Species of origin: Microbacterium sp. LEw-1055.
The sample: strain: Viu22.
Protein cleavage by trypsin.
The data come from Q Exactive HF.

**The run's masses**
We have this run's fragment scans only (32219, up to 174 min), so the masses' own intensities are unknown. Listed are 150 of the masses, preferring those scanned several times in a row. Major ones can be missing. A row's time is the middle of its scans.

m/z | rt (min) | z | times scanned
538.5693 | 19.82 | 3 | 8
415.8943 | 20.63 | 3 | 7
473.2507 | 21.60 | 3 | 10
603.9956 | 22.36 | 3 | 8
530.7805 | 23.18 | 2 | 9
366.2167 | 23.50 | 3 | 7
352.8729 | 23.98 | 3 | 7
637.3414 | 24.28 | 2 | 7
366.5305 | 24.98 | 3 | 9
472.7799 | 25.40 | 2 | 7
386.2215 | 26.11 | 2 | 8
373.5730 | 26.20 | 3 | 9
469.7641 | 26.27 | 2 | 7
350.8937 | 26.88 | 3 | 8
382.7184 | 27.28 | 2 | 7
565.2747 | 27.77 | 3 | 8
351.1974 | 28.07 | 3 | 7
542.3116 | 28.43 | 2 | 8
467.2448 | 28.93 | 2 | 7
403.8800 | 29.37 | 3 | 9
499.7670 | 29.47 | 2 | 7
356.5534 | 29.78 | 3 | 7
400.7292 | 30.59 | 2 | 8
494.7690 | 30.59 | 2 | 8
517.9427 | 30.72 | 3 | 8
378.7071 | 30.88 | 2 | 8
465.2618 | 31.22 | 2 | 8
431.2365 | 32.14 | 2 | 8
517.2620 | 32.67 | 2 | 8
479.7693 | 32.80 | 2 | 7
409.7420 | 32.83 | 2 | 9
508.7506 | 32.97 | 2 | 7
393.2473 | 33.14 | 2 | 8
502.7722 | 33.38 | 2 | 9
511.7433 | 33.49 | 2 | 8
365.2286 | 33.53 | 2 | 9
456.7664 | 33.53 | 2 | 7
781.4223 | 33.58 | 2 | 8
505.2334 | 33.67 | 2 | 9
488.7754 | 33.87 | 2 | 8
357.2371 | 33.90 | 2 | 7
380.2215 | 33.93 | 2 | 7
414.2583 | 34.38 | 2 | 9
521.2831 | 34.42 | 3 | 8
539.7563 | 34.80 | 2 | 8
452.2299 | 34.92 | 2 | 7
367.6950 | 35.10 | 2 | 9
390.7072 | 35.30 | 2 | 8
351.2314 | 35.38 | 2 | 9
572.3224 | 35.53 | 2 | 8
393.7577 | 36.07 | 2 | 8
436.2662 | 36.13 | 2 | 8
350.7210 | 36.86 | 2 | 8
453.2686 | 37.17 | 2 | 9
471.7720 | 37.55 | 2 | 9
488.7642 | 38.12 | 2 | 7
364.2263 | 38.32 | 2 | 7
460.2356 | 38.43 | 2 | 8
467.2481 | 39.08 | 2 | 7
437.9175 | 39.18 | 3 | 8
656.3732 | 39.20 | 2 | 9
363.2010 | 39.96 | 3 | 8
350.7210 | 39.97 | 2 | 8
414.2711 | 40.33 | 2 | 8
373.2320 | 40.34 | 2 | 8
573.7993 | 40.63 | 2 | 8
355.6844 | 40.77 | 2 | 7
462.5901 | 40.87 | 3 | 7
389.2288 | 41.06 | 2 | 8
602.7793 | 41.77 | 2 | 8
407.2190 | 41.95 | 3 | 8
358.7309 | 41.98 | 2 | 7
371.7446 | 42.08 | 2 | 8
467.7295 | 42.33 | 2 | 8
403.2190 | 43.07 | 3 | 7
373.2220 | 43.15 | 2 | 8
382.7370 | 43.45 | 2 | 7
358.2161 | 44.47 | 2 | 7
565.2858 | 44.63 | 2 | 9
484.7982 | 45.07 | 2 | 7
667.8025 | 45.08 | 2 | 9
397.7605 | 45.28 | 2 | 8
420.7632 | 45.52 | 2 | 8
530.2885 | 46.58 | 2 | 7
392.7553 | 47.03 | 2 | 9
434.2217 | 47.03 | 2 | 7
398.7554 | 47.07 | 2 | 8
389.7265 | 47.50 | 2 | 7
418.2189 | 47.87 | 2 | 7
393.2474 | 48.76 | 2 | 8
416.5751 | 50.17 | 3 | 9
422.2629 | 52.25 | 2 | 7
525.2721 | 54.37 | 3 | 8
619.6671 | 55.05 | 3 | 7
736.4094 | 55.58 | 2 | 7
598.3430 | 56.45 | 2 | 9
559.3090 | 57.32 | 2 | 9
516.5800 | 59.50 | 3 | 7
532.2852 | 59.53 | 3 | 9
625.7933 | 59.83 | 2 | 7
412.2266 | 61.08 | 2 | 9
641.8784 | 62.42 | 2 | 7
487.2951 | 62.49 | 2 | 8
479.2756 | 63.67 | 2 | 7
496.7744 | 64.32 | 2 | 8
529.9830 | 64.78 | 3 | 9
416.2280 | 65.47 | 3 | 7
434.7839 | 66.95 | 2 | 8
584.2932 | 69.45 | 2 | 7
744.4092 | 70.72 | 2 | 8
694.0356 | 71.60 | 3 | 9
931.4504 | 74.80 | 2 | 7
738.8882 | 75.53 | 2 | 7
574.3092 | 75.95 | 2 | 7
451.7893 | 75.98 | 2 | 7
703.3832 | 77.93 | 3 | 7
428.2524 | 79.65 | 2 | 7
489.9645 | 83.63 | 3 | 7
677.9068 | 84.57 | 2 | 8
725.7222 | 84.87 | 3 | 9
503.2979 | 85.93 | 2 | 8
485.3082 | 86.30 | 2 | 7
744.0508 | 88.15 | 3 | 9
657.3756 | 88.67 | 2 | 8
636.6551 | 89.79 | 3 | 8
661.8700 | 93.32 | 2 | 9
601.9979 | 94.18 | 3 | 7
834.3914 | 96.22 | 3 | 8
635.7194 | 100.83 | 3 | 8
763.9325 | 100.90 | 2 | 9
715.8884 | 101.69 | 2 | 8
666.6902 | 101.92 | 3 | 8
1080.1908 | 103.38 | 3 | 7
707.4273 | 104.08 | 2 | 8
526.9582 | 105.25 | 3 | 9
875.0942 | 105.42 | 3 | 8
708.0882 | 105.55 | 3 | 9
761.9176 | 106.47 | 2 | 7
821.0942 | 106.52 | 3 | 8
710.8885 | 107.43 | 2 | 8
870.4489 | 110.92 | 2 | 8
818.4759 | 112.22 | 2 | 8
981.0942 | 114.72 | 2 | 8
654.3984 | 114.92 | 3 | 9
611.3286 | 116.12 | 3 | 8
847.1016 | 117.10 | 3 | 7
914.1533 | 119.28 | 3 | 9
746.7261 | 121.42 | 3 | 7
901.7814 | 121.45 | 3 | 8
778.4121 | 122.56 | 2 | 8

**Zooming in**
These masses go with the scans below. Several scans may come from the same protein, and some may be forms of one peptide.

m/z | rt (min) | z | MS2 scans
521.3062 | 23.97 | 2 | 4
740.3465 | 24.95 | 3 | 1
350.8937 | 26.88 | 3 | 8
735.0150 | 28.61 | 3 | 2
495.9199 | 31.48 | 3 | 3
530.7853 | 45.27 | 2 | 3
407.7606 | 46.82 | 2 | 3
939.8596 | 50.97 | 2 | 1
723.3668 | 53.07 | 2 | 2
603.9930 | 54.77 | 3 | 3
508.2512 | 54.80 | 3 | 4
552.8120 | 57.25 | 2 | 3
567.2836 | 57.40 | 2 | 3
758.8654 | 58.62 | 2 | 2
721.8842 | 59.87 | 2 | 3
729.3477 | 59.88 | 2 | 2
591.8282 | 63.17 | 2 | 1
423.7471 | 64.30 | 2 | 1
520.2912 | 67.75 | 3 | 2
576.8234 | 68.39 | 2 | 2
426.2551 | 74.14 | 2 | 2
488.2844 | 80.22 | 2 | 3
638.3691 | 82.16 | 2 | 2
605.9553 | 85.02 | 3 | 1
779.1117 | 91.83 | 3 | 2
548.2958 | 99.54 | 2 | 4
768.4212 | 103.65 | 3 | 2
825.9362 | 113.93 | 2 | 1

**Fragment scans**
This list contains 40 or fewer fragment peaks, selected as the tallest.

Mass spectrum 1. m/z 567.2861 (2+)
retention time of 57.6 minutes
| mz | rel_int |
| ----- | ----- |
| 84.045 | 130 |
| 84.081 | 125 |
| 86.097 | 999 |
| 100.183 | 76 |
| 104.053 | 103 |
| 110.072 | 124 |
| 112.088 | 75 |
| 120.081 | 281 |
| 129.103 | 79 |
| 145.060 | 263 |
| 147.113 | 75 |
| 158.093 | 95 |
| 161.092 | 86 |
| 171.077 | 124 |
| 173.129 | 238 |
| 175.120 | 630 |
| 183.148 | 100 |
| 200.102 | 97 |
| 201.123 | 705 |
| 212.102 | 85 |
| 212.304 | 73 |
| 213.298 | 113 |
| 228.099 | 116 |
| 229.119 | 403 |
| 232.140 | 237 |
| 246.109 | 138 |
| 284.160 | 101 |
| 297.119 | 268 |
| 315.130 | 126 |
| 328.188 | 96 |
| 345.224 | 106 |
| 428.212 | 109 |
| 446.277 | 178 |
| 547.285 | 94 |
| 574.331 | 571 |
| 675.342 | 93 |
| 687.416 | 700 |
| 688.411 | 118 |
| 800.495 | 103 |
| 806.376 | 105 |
Ions assigned: 175.12 is y1 +R, 547.29 is y5, 675.34 is y6 +Q, 229.12 is b2 +DL, 328.19 is b3 +V, 158.09 is y1-NH3, 201.12 is a2, 84.05 is immonium Q-NH3, 86.10 is immonium L/I, 104.05 is immonium M, 112.09 is immonium R-NH3
Potential peptides: {"DLVMQTVGDR": "99%"}
Another precursor seems to contribute: SGTSLIQTIGR [z=2] - 145.06 is b2, 232.14 is y2, 246.11 is b3, 345.22 is y3, 446.28 is y4, 574.33 is y5, 687.42 is y6, 800.50 is y7

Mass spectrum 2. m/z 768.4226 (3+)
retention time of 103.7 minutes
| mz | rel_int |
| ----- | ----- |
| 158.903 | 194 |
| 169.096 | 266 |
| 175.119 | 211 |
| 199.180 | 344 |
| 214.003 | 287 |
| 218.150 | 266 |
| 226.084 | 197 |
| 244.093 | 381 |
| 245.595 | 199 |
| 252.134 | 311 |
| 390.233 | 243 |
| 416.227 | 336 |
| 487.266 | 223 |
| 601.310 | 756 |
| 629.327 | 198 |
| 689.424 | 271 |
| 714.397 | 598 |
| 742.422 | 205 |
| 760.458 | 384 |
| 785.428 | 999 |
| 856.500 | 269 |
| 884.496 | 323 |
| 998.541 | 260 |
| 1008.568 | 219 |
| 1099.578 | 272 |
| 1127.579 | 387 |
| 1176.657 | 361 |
Ions assigned: 218.15 is y2 +AK, 390.23 is y4 +AT, 689.42 is y7 +SLV, 760.46 is y8 +A, 1008.57 is y10 +TF, 1176.66 is y12 +PA, 601.31 is b5, 714.40 is b6 +L, 785.43 is b7 +A, 884.50 is b8 +V, 998.54 is b9 +N, 1127.58 is b10 +E, 856.50 is a8, 169.10 is internal PA, 244.09 is internal NE
Potential peptides: {"RMLAELAVNEPATFASLVATAK": "99%"}

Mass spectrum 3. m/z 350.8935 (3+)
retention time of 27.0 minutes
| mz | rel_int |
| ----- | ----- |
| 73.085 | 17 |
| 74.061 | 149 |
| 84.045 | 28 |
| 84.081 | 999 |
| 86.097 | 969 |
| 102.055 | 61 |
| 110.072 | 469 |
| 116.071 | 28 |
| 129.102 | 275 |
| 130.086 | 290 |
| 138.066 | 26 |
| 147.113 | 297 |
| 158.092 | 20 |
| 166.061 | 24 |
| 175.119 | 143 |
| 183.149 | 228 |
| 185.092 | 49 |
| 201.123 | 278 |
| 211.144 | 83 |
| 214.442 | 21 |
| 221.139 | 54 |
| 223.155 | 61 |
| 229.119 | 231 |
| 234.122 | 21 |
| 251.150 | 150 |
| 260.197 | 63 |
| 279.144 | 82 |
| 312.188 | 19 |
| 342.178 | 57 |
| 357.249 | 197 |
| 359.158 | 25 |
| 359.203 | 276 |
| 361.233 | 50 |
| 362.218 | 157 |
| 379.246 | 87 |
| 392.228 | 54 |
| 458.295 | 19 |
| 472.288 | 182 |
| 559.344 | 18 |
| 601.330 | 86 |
Ions assigned: 147.11 is y1 +K, 74.06 is y1^2+, 260.20 is y2 +I, 357.25 is y3 +P, 458.30 is y4 +T, 559.34 is y5 +T, 379.25 is b3 +KIH, 129.10 is y1-H2O, 130.09 is y1-NH3, 221.14 is y4-NH3^2+, 361.23 is b3-H2O, 362.22 is b3-NH3, 183.15 is internal PI-CO, 211.14 is internal PI, 223.16 is internal IH-CO, 251.15 is internal IH, 84.08 is immonium K-NH3, 86.10 is immonium L/I, 110.07 is immonium H
Potential peptides: {"KIHITTPIK": "99%"}

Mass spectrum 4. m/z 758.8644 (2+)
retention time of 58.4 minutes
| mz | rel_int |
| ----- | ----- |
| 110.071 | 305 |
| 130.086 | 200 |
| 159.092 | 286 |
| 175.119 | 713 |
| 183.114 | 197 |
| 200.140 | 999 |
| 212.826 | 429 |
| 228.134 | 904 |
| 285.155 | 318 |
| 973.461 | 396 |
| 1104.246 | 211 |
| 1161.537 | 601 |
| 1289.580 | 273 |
Ions assigned: 175.12 is y1 +R, 973.46 is y9, 1161.54 is y11 +GM, 1289.58 is y13 +GA, 228.13 is b2 +NL, 285.16 is b3 +G, 200.14 is a2
Potential peptides: {"NLGAGMSGGTAYVYR": "90%"}

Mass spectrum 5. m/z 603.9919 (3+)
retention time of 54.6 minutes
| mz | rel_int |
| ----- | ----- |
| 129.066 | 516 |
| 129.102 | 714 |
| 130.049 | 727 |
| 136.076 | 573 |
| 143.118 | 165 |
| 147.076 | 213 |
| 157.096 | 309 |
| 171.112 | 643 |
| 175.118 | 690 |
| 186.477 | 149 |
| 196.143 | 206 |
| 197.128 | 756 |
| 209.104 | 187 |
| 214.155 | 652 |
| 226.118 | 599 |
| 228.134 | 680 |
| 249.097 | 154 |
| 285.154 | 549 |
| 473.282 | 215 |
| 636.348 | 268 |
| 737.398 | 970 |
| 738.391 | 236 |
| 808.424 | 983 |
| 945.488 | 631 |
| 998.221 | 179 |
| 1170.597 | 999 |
Ions assigned: 175.12 is y1 +R, 473.28 is y4 +GQI, 636.35 is y5 +Y, 737.40 is y6 +T, 808.42 is y7 +A, 945.49 is y8 +H, 1170.60 is y10 +PQ, 171.11 is b2 +LG, 143.12 is a2, 129.10 is internal GV-CO, 157.10 is internal GV, 209.10 is internal HA, 226.12 is internal PQ, 228.13 is internal VQ, 285.15 is internal GVQ, 136.08 is immonium Y
Potential peptides: {"LGVQIEPQHATYGQIR": "99%"}

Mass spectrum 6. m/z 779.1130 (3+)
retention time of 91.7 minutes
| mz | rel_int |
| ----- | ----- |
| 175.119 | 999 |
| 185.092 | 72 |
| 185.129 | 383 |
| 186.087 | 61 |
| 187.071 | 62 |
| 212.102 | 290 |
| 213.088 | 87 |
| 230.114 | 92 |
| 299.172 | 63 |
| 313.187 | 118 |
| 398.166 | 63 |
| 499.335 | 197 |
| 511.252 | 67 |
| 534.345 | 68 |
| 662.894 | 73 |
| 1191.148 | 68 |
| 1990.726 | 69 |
Ions assigned: 175.12 is y1 +R, 499.34 is y4 +PVK, 534.35 is y8^2+, 662.89 is y11^2+ +AAD, 185.13 is b2 +AI, 313.19 is b3 +Q, 186.09 is internal AN, 187.07 is internal DA, 212.10 is internal QT-H2O, 230.11 is internal QT, 299.17 is internal ANI
Potential peptides: {"AIQTANIALDAADRLWIPVKR": "90%"}

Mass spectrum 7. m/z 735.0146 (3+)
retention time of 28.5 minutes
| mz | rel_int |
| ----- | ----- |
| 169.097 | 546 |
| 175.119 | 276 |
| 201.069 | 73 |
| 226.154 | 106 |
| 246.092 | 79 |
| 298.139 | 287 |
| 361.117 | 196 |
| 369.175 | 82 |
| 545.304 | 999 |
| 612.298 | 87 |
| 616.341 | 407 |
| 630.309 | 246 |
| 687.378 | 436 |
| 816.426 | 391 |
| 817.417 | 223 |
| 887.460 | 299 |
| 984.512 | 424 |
Ions assigned: 175.12 is y1 +R, 545.30 is y5, 616.34 is y6 +A, 687.38 is y7 +A, 816.43 is y8 +E, 887.46 is y9 +A, 984.51 is y10 +P, 246.09 is b2 +MN, 361.12 is b3 +D, 169.10 is internal PA, 226.15 is internal PK, 298.14 is internal PAE, 369.18 is internal PAEA, 630.31 is internal PKDTST
Potential peptides: {"MNDAGTPKDTSTPAEAAPTTAR": "90%"}

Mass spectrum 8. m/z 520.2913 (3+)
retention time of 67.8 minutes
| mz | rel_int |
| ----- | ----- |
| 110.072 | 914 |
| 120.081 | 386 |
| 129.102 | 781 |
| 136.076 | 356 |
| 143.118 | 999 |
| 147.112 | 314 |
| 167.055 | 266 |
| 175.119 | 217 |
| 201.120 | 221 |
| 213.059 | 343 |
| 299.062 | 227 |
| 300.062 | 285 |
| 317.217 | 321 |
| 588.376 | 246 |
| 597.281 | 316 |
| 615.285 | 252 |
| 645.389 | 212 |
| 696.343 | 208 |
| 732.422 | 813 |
Ions assigned: 147.11 is y1 +K, 317.22 is y3 +GL, 588.38 is y6 +GLT, 645.39 is y7 +G, 732.42 is y8 +S, 615.29 is b6, 129.10 is y1-H2O, 201.12 is y4-NH3^2+, 597.28 is b6-H2O, 696.34 is b7-H2O, 110.07 is immonium H, 136.08 is immonium Y
Potential peptides: {"GYHGVTVLSGGLTGLK": "90%"}

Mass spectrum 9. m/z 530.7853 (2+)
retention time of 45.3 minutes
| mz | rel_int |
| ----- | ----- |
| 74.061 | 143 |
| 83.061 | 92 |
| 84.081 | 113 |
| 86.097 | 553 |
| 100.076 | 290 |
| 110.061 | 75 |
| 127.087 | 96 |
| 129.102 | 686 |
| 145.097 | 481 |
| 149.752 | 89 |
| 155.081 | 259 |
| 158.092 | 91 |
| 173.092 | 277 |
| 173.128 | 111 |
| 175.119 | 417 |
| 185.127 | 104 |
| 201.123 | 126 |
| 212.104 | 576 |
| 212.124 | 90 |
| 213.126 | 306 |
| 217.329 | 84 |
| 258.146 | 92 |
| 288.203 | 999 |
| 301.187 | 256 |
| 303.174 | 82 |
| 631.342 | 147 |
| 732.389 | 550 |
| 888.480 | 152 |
Ions assigned: 175.12 is y1 +R, 288.20 is y2 +L, 631.34 is y5 +VED, 732.39 is y6 +T, 888.48 is y8 +GV, 173.09 is b2 +AT, 158.09 is y1-NH3, 155.08 is b2-H2O, 212.10 is b3-H2O, 145.10 is a2, 173.13 is internal VT-CO, 201.12 is internal VT, 258.15 is internal TGV, 74.06 is immonium T, 86.10 is immonium L/I
Potential peptides: {"ATGVTVEDLR": "99%"}

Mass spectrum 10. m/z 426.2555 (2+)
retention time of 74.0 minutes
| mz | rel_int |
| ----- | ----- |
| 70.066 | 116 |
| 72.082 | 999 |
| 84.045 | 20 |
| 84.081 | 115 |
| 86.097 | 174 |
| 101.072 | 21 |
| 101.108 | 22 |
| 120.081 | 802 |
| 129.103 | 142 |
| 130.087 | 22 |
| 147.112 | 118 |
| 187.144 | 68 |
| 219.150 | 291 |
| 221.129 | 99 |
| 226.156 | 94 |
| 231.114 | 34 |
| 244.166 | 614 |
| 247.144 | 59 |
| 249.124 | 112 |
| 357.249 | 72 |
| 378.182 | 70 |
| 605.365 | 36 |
Ions assigned: 147.11 is y1 +K, 244.17 is y2 +P, 357.25 is y3 +L, 605.37 is y5 +TF, 247.14 is b2 +VF, 129.10 is y1-H2O, 130.09 is y1-NH3, 226.16 is y2-H2O, 219.15 is a2, 221.13 is internal FT-CO, 231.11 is internal FT-H2O, 249.12 is internal FT, 70.07 is immonium P, 72.08 is immonium V, 84.08 is immonium K-NH3, 86.10 is immonium L/I, 101.11 is immonium K, 120.08 is immonium F
Potential peptides: {"VFTFLPK": "99%"}

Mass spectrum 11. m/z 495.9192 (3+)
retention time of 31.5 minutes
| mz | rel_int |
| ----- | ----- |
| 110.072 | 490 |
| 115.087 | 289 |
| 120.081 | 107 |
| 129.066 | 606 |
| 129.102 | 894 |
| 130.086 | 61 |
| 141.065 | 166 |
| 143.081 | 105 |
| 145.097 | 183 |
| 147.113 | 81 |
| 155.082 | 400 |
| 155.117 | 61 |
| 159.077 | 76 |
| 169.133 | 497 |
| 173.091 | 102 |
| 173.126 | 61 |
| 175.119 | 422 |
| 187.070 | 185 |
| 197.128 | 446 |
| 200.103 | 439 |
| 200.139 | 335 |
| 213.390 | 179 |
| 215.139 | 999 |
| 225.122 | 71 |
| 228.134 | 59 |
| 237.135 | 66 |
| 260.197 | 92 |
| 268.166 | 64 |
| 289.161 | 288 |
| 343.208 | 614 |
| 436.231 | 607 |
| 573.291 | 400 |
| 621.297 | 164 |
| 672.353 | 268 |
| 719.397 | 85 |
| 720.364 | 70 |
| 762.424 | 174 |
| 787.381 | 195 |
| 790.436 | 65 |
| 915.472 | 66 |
Ions assigned: 175.12 is y1 +R, 289.16 is y3 +GG, 436.23 is y4 +F, 573.29 is y5 +H, 672.35 is y6 +V, 787.38 is y7 +D, 915.47 is y8 +K, 225.12 is b2-H2O, 215.14 is a2, 200.10 is internal AAG, 110.07 is immonium H, 120.08 is immonium F
Potential peptides: {"ELAAGEKDVHFGGR": "99%"}

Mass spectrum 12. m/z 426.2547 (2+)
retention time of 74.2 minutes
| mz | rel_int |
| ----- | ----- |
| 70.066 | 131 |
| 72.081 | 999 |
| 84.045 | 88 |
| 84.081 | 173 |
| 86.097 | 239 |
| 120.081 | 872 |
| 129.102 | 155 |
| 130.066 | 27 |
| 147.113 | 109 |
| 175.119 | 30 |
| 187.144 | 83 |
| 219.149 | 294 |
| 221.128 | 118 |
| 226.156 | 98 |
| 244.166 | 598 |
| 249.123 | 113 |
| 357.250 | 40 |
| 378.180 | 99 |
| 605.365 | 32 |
The same precursor as scan 10 and at about the same time. Recurring here: scan 10's y1, y2, y3 and y5.
Ions assigned: 147.11 is y1 +K, 244.17 is y2 +P, 357.25 is y3 +L, 605.37 is y5 +TF, 129.10 is y1-H2O, 226.16 is y2-H2O, 219.15 is a2, 221.13 is internal FT-CO, 249.12 is internal FT, 70.07 is immonium P, 72.08 is immonium V, 84.08 is immonium K-NH3, 86.10 is immonium L/I, 120.08 is immonium F
Potential peptides: {"VFTFLPK": "98%"}

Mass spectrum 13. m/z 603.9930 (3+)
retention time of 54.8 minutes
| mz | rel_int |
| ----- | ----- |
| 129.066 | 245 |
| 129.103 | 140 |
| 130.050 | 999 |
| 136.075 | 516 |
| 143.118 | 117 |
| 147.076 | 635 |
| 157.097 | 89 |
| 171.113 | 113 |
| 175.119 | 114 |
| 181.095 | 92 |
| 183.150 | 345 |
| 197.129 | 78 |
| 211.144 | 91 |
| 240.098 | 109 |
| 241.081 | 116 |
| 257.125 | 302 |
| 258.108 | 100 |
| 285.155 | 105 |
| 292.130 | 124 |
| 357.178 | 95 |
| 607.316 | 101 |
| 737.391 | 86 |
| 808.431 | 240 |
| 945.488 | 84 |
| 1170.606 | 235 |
The same precursor as scan 5 and at about the same time. Shared peaks include that scan's b2, y1, y6, y7, y8 and y10.
Ions assigned: 175.12 is y1 +R, 737.39 is y6, 808.43 is y7 +A, 945.49 is y8 +H, 1170.61 is y10 +PQ, 171.11 is b2 +LG, 143.12 is a2, 285.16 is internal GVQ, 136.08 is immonium Y
Potential peptides: {"LGVQIEPQHATYGQIR": "90%"}

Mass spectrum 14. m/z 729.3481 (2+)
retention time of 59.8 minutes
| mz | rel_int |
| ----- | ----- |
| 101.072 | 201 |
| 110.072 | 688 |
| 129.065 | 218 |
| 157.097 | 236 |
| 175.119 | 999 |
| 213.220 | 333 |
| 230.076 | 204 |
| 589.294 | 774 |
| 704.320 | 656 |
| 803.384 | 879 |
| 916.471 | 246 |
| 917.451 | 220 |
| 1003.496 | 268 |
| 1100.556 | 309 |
Ions assigned: 175.12 is y1 +R, 589.29 is y5, 704.32 is y6 +D, 803.38 is y7 +V, 916.47 is y8 +L, 1003.50 is y9 +S, 1100.56 is y10 +P, 129.07 is b2 +GA, 101.07 is a2, 230.08 is internal DGG
Potential peptides: {"GADGGPSLVDEAVDR": "99%"}

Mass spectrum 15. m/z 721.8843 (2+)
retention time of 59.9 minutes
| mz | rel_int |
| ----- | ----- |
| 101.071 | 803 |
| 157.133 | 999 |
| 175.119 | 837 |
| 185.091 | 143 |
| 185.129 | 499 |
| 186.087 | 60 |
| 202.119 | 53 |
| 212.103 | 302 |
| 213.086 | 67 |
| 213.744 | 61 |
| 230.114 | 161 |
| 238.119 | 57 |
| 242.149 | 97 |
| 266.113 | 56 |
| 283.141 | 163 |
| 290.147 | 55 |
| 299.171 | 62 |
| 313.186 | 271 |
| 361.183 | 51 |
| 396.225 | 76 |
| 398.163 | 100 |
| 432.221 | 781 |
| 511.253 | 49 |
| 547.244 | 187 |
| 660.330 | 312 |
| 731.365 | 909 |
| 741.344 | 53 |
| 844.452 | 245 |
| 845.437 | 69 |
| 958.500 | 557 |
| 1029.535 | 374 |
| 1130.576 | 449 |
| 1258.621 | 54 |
Relative to scan 6, this peptide measures about 892.56 Da lighter. Recurring here: that scan's b2, b3 and y1.
Ions assigned: 175.12 is y1 +R, 290.15 is y2 +D, 361.18 is y3 +A, 432.22 is y4 +A, 547.24 is y5 +D, 660.33 is y6 +L, 731.37 is y7 +A, 844.45 is y8 +I, 958.50 is y9 +N, 1029.54 is y10 +A, 1130.58 is y11 +T, 1258.62 is y12 +Q, 185.13 is b2 +AI, 313.19 is b3 +Q, 396.23 is b4-H2O, 157.13 is a2, 186.09 is internal AN, 202.12 is internal QT-CO, 212.10 is internal QT-H2O, 230.11 is internal QT, 242.15 is internal IQ, 299.17 is internal ANI, 101.07 is immonium Q
Potential peptides: {"AIQTANIALDAADR": "99%"}

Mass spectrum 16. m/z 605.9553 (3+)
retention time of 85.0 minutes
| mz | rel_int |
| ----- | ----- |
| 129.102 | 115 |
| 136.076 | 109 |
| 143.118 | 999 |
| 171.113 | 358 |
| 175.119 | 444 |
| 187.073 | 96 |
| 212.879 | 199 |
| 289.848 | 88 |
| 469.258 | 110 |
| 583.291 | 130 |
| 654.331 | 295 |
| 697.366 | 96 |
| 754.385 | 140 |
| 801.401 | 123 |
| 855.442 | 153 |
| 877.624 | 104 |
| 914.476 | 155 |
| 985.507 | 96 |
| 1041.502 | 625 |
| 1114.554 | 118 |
Ions assigned: 175.12 is y1 +R, 583.29 is y5, 654.33 is y6 +A, 801.40 is y7 +F, 914.48 is y8 +L, 985.51 is y9 +A, 1114.55 is y10 +E, 171.11 is b2 +LG, 143.12 is a2
Potential peptides: {"LGDDSDVEALFAAAHER": "99%"}

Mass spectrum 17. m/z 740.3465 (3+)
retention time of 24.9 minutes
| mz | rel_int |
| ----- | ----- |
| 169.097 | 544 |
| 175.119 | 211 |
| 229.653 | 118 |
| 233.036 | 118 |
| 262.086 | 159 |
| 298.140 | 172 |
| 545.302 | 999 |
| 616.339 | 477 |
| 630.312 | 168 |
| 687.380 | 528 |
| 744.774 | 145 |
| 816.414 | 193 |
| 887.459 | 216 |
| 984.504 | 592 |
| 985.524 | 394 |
Compared with scan 7, the neutral mass is about 16.00 Da heavier. The peaks in common include that scan's y1, y5, y6, y7, y8, y9 and y10. Moved by the same mass: scan 7's b2 to 262.09.
Ions assigned: 175.12 is y1 +R, 545.30 is y5, 616.34 is y6 +A, 687.38 is y7 +A, 816.41 is y8 +E, 887.46 is y9 +A, 984.50 is y10 +P, 262.09 is b2 +M[+15.9949]N, 169.10 is internal PA, 298.14 is internal PAE, 630.31 is internal PKDTST
Potential peptides: {"M[+15.9949]NDAGTPKDTSTPAEAAPTTAR": "90%"}

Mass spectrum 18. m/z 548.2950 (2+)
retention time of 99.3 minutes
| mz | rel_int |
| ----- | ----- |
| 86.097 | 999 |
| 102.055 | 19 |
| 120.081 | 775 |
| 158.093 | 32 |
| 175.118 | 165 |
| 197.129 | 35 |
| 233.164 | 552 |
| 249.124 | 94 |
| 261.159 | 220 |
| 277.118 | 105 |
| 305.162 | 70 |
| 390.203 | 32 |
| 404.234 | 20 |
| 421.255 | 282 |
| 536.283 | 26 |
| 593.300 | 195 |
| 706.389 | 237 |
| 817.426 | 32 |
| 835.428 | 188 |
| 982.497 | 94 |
Ions assigned: 175.12 is y1 +R, 421.26 is y3 +VF, 536.28 is y4 +D, 593.30 is y5 +G, 706.39 is y6 +I, 835.43 is y7 +E, 982.50 is y8 +F, 261.16 is b2 +IF, 390.20 is b3 +E, 158.09 is y1-NH3, 305.16 is y2-NH3, 817.43 is y7-H2O, 233.16 is a2, 249.12 is internal FE-CO, 277.12 is internal FE, 86.10 is immonium L/I, 102.06 is immonium E, 120.08 is immonium F
Potential peptides: {"IFEIGDVFR": "99%"}

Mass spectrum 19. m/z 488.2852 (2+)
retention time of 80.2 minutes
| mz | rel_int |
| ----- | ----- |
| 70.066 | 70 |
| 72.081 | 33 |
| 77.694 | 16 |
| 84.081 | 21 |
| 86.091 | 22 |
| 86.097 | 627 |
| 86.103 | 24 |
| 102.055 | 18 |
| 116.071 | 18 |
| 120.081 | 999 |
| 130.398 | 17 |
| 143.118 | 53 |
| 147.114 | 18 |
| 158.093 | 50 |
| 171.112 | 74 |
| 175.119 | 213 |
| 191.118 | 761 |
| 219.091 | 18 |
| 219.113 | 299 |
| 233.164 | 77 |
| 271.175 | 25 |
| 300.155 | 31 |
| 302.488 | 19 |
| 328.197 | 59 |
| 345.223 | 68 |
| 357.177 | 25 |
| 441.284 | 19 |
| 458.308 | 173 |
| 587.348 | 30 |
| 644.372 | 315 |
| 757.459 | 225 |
Ions assigned: 175.12 is y1 +R, 345.22 is y3 +GI, 458.31 is y4 +L, 587.35 is y5 +E, 644.37 is y6 +G, 757.46 is y7 +L, 219.11 is b2 +AF, 158.09 is y1-NH3, 271.18 is y2-NH3, 328.20 is y3-NH3, 441.28 is y4-NH3, 191.12 is a2, 143.12 is internal LG-CO, 171.11 is internal LG, 300.16 is internal LGE, 357.18 is internal GELG, 86.10 is immonium L/I, 102.06 is immonium E, 120.08 is immonium F
Potential peptides: {"AFLGELGIR": "99%"}

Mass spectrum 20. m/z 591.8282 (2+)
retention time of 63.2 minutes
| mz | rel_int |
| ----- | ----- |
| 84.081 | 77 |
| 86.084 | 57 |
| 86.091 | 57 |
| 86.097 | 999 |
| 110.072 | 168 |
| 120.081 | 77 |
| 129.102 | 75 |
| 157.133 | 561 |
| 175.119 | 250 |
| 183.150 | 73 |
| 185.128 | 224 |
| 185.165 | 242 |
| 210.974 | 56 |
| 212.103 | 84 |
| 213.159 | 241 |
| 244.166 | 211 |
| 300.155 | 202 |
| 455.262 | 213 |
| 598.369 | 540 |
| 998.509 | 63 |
Ions assigned: 175.12 is y1 +R, 598.37 is y6, 185.13 is b2 +AL, 300.16 is b3 +D, 157.13 is a2, 86.10 is immonium L/I
Potential peptides: {"ALDAVDPIAAAR": "90%"}

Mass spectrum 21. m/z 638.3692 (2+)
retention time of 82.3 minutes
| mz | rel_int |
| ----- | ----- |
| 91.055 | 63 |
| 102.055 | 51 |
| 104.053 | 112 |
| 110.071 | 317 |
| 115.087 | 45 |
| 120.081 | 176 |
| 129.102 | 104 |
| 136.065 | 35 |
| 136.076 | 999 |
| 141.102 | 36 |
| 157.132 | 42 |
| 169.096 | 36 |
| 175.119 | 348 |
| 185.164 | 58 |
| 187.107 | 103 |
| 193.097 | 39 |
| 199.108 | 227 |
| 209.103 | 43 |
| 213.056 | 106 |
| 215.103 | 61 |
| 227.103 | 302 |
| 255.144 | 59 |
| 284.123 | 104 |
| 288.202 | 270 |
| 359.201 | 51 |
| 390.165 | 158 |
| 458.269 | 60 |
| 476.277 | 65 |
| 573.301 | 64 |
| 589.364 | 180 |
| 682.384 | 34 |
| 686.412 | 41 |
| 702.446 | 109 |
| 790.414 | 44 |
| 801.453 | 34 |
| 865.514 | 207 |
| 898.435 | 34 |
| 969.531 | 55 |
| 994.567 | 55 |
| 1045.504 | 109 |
Ions assigned: 175.12 is y1 +R, 476.28 is y4 +TVT, 589.36 is y5 +L, 702.45 is y6 +L, 865.51 is y7 +Y, 994.57 is y8 +E, 458.27 is y4-H2O, 157.13 is a2, 141.10 is internal AP-CO, 169.10 is internal AP, 199.11 is internal PE-CO, 227.10 is internal PE, 390.17 is internal PEY, 102.06 is immonium E, 136.08 is immonium Y
Potential peptides: {"LAPEYLLTVTR": "99%"}

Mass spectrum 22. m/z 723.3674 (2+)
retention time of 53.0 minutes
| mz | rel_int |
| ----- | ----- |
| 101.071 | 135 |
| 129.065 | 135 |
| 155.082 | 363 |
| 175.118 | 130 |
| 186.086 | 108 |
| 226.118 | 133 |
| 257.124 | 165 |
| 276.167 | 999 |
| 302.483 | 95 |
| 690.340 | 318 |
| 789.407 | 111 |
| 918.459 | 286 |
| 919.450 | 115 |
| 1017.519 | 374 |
Ions assigned: 175.12 is y1 +R, 276.17 is y2 +T, 690.34 is y6, 789.41 is y7 +V, 918.46 is y8 +E, 1017.52 is y9 +V, 155.08 is b2-H2O, 226.12 is b3-H2O, 129.07 is internal AG, 186.09 is internal GQ, 257.12 is internal AGQ, 101.07 is immonium Q
Potential peptides: {"ATAGQVEVAIDDTR": "90%"}

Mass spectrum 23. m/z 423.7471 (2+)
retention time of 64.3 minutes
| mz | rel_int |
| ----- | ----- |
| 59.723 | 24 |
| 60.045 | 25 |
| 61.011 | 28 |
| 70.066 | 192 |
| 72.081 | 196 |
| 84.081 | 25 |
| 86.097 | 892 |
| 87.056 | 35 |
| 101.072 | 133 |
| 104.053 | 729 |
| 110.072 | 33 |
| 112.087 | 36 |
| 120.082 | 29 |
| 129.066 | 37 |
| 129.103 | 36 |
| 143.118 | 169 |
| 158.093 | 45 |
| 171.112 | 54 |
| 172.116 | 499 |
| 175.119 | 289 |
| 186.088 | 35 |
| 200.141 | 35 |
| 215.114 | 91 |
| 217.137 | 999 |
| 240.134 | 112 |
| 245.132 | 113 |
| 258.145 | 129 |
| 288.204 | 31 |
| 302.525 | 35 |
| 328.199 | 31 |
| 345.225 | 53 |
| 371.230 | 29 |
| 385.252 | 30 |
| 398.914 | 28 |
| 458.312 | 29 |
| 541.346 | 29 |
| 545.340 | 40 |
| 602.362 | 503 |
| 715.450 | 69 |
Ions assigned: 175.12 is y1 +R, 345.23 is y3 +LG, 458.31 is y4 +L, 545.34 is y5 +S, 602.36 is y6 +G, 715.45 is y7 +L, 245.13 is b2 +ML, 158.09 is y1-NH3, 215.11 is y2-NH3, 328.20 is y3-NH3, 217.14 is a2, 143.12 is internal LG-CO, 171.11 is internal LG, 240.13 is internal LGS-H2O, 258.15 is internal LGS, 371.23 is internal LGSL, 60.05 is immonium S, 86.10 is immonium L/I, 104.05 is immonium M, 112.09 is immonium R-NH3
Potential peptides: {"MLGSLLGR": "99%"}

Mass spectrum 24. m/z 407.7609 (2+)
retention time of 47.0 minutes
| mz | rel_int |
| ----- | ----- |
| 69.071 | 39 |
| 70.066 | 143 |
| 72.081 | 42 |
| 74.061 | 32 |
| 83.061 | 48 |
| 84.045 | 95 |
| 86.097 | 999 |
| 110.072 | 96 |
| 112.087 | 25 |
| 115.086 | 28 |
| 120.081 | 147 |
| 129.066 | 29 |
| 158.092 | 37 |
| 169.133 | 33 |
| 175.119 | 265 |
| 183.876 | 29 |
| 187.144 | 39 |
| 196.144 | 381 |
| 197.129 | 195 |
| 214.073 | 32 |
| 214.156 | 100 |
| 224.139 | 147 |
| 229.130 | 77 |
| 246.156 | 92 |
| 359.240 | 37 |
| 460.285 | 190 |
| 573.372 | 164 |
Ions assigned: 175.12 is y1 +R, 246.16 is y2 +A, 359.24 is y3 +I, 460.29 is y4 +T, 573.37 is y5 +I, 158.09 is y1-NH3, 229.13 is y2-NH3, 224.14 is b2-H2O, 214.16 is a2, 74.06 is immonium T, 84.05 is immonium Q-NH3, 86.10 is immonium L/I, 112.09 is immonium R-NH3
Potential peptides: {"QLITIAR": "99%"}

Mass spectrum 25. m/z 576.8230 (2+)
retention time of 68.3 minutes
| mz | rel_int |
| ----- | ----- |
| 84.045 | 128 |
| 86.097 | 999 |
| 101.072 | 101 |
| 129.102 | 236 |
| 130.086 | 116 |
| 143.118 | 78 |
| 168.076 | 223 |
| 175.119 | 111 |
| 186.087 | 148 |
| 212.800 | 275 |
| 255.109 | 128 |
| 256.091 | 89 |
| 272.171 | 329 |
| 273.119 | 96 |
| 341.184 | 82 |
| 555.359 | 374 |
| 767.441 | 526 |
Ions assigned: 175.12 is y1 +R, 272.17 is y2 +P, 555.36 is y5 +GLI, 767.44 is y7 +PD, 186.09 is b2 +QG, 273.12 is b3 +S, 168.08 is b2-H2O, 255.11 is b3-H2O, 256.09 is b3-NH3, 101.07 is a1, 84.05 is immonium Q-NH3, 86.10 is immonium L/I
Potential peptides: {"QGSLPDGLIPR": "99%"}

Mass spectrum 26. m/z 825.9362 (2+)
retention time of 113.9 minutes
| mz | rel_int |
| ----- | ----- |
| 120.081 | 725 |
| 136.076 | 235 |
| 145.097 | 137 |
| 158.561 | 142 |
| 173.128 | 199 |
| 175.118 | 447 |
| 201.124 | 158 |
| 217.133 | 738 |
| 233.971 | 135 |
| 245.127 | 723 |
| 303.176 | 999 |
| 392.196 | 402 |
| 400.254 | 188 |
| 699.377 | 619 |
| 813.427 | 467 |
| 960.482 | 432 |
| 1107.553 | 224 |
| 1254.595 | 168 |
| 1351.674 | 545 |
Ions assigned: 175.12 is y1 +R, 303.18 is y2 +Q, 699.38 is y6, 813.43 is y7 +N, 960.48 is y8 +F, 1107.55 is y9 +F, 1351.67 is y11 +PF, 201.12 is b2 +IS, 173.13 is a2, 217.13 is internal PF-CO, 245.13 is internal PF, 392.20 is internal PFF, 120.08 is immonium F
Potential peptides: {"ISVPFFFNPALDQR": "99%"}

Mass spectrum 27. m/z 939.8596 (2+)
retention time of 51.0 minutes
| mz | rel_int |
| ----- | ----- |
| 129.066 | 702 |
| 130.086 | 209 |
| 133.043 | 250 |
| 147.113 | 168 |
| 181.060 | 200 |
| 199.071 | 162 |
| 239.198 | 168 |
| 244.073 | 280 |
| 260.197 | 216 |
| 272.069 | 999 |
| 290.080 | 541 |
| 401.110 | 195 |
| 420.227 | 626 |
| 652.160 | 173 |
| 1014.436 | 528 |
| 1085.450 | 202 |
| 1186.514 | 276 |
Ions assigned: 147.11 is y1 +K, 260.20 is y2 +L, 420.23 is y3 +C[+57.0215], 1014.44 is y8, 1186.51 is y10 +TA, 290.08 is b2 +EC[+57.0215], 130.09 is y1-NH3, 272.07 is b2-H2O, 401.11 is b3-H2O, 129.07 is internal AG, 133.04 is immonium C(cam)
Potential peptides: {"EC[+57.0215]ENC[+57.0215]TAGMENYC[+57.0215]LK": "90%"}

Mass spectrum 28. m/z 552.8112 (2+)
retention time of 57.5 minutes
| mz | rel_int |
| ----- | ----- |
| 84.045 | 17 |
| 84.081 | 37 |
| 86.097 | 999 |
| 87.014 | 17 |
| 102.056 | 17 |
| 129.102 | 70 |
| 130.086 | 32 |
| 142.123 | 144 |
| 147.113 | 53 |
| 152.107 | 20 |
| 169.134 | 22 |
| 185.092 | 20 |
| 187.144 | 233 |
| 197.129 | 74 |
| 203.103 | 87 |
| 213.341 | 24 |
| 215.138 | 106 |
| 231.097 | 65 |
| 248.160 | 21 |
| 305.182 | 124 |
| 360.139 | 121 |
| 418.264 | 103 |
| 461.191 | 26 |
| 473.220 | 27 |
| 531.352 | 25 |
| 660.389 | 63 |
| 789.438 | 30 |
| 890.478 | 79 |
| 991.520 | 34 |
Ions assigned: 147.11 is y1 +K, 248.16 is y2 +T, 305.18 is y3 +G, 418.26 is y4 +L, 531.35 is y5 +I, 660.39 is y6 +E, 789.44 is y7 +E, 890.48 is y8 +T, 991.52 is y9 +T, 215.14 is b2 +IT, 129.10 is y1-H2O, 130.09 is y1-NH3, 197.13 is b2-H2O, 187.14 is a2, 185.09 is internal TT-H2O, 203.10 is internal TT, 231.10 is internal TE, 360.14 is internal TEE, 473.22 is internal TEEI, 84.05 is immonium E-H2O, 84.08 is immonium K-NH3, 86.10 is immonium L/I, 102.06 is immonium E
Potential peptides: {"ITTEEILGTK": "99%"}

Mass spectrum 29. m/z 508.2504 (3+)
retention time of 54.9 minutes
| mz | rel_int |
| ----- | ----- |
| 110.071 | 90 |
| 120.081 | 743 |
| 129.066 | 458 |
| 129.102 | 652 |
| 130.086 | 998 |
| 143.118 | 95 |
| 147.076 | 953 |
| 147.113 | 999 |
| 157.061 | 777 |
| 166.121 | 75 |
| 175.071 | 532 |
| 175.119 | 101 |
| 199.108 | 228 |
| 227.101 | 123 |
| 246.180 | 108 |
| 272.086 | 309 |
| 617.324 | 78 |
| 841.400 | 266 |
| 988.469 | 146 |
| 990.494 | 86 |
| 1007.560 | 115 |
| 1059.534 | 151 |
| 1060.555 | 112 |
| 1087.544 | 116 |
Ions assigned: 147.11 is y1 +K, 246.18 is y2 +V, 1007.56 is y8, 617.32 is y10^2+ +PE, 175.07 is b2 +SS, 129.10 is y1-H2O, 130.09 is y1-NH3, 157.06 is b2-H2O, 272.09 is b3-H2O, 147.08 is a2, 199.11 is internal PE-CO, 227.10 is internal PE, 120.08 is immonium F
Potential peptides: {"SSDPETLRDEFVK": "90%"}

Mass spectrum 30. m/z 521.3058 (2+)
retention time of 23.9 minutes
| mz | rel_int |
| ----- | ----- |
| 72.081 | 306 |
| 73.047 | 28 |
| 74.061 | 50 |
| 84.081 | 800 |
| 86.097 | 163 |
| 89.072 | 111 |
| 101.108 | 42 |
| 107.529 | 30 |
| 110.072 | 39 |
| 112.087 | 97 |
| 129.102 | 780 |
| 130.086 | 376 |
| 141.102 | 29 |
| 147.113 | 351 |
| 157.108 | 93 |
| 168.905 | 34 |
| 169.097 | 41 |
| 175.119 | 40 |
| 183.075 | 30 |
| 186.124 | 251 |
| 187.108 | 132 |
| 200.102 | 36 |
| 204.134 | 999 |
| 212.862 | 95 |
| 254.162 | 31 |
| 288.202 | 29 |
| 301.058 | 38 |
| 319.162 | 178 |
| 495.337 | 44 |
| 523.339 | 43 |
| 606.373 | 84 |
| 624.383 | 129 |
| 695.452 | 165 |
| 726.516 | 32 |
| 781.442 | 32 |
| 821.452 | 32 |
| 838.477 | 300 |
Ions assigned: 147.11 is y1 +K, 204.13 is y2 +G, 319.16 is y3 +D, 254.16 is b2 +RP, 523.34 is b5 +GIV, 624.38 is b6 +T, 838.48 is b8 +VD, 129.10 is y1-H2O, 130.09 is y1-NH3, 186.12 is y2-H2O, 187.11 is y2-NH3, 606.37 is b6-H2O, 821.45 is b8-NH3, 495.34 is a5, 72.08 is immonium V, 74.06 is immonium T, 84.08 is immonium K-NH3, 86.10 is immonium L/I, 101.11 is immonium K, 112.09 is immonium R-NH3
Potential peptides: {"RPGIVTVDGK": "99%"}

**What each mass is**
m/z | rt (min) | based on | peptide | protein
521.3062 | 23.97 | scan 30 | RPGIVTVDGK | -
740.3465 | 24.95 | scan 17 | M[+15.9949]NDAGTPKDTSTPAEAAPTTAR | -
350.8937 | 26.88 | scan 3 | KIHITTPIK | -
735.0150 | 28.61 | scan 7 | MNDAGTPKDTSTPAEAAPTTAR | -
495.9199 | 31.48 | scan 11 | ELAAGEKDVHFGGR | -
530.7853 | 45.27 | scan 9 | ATGVTVEDLR | -
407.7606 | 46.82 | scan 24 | QLITIAR | Fatty acid ABC transporter ATP-binding/permease protein (A0A147F7I0)
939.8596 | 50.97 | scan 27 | EC[+57.0215]ENC[+57.0215]TAGMENYC[+57.0215]LK | -
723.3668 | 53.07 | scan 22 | ATAGQVEVAIDDTR | -
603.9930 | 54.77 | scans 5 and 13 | LGVQIEPQHATYGQIR | -
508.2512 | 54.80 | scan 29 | SSDPETLRDEFVK | -
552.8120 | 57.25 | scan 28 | ITTEEILGTK | -
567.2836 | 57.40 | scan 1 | DLVMQTVGDR | -
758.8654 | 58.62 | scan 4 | NLGAGMSGGTAYVYR | -
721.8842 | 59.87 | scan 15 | AIQTANIALDAADR | gpm
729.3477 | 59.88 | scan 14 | GADGGPSLVDEAVDR | -
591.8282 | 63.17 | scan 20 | ALDAVDPIAAAR | -
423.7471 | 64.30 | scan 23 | MLGSLLGR | -
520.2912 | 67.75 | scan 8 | GYHGVTVLSGGLTGLK | -
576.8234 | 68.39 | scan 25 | QGSLPDGLIPR | -
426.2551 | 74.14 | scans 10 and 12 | VFTFLPK | -
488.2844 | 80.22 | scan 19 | AFLGELGIR | -
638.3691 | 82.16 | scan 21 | LAPEYLLTVTR | -
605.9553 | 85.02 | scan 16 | LGDDSDVEALFAAAHER | -
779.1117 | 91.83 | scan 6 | AIQTANIALDAADRLWIPVKR | gpm
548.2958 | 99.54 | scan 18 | IFEIGDVFR | -
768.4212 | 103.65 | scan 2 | RMLAELAVNEPATFASLVATAK | -
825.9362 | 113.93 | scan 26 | ISVPFFFNPALDQR | -

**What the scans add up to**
- Scans 6 and 15: 2 peptides of 2,3-bisphosphoglycerate-dependent phosphoglycerate mutase (gpm, A0A4Y3QIS8, Microbacterium testaceum). These scans cover residues 62-82 of its 248 residues.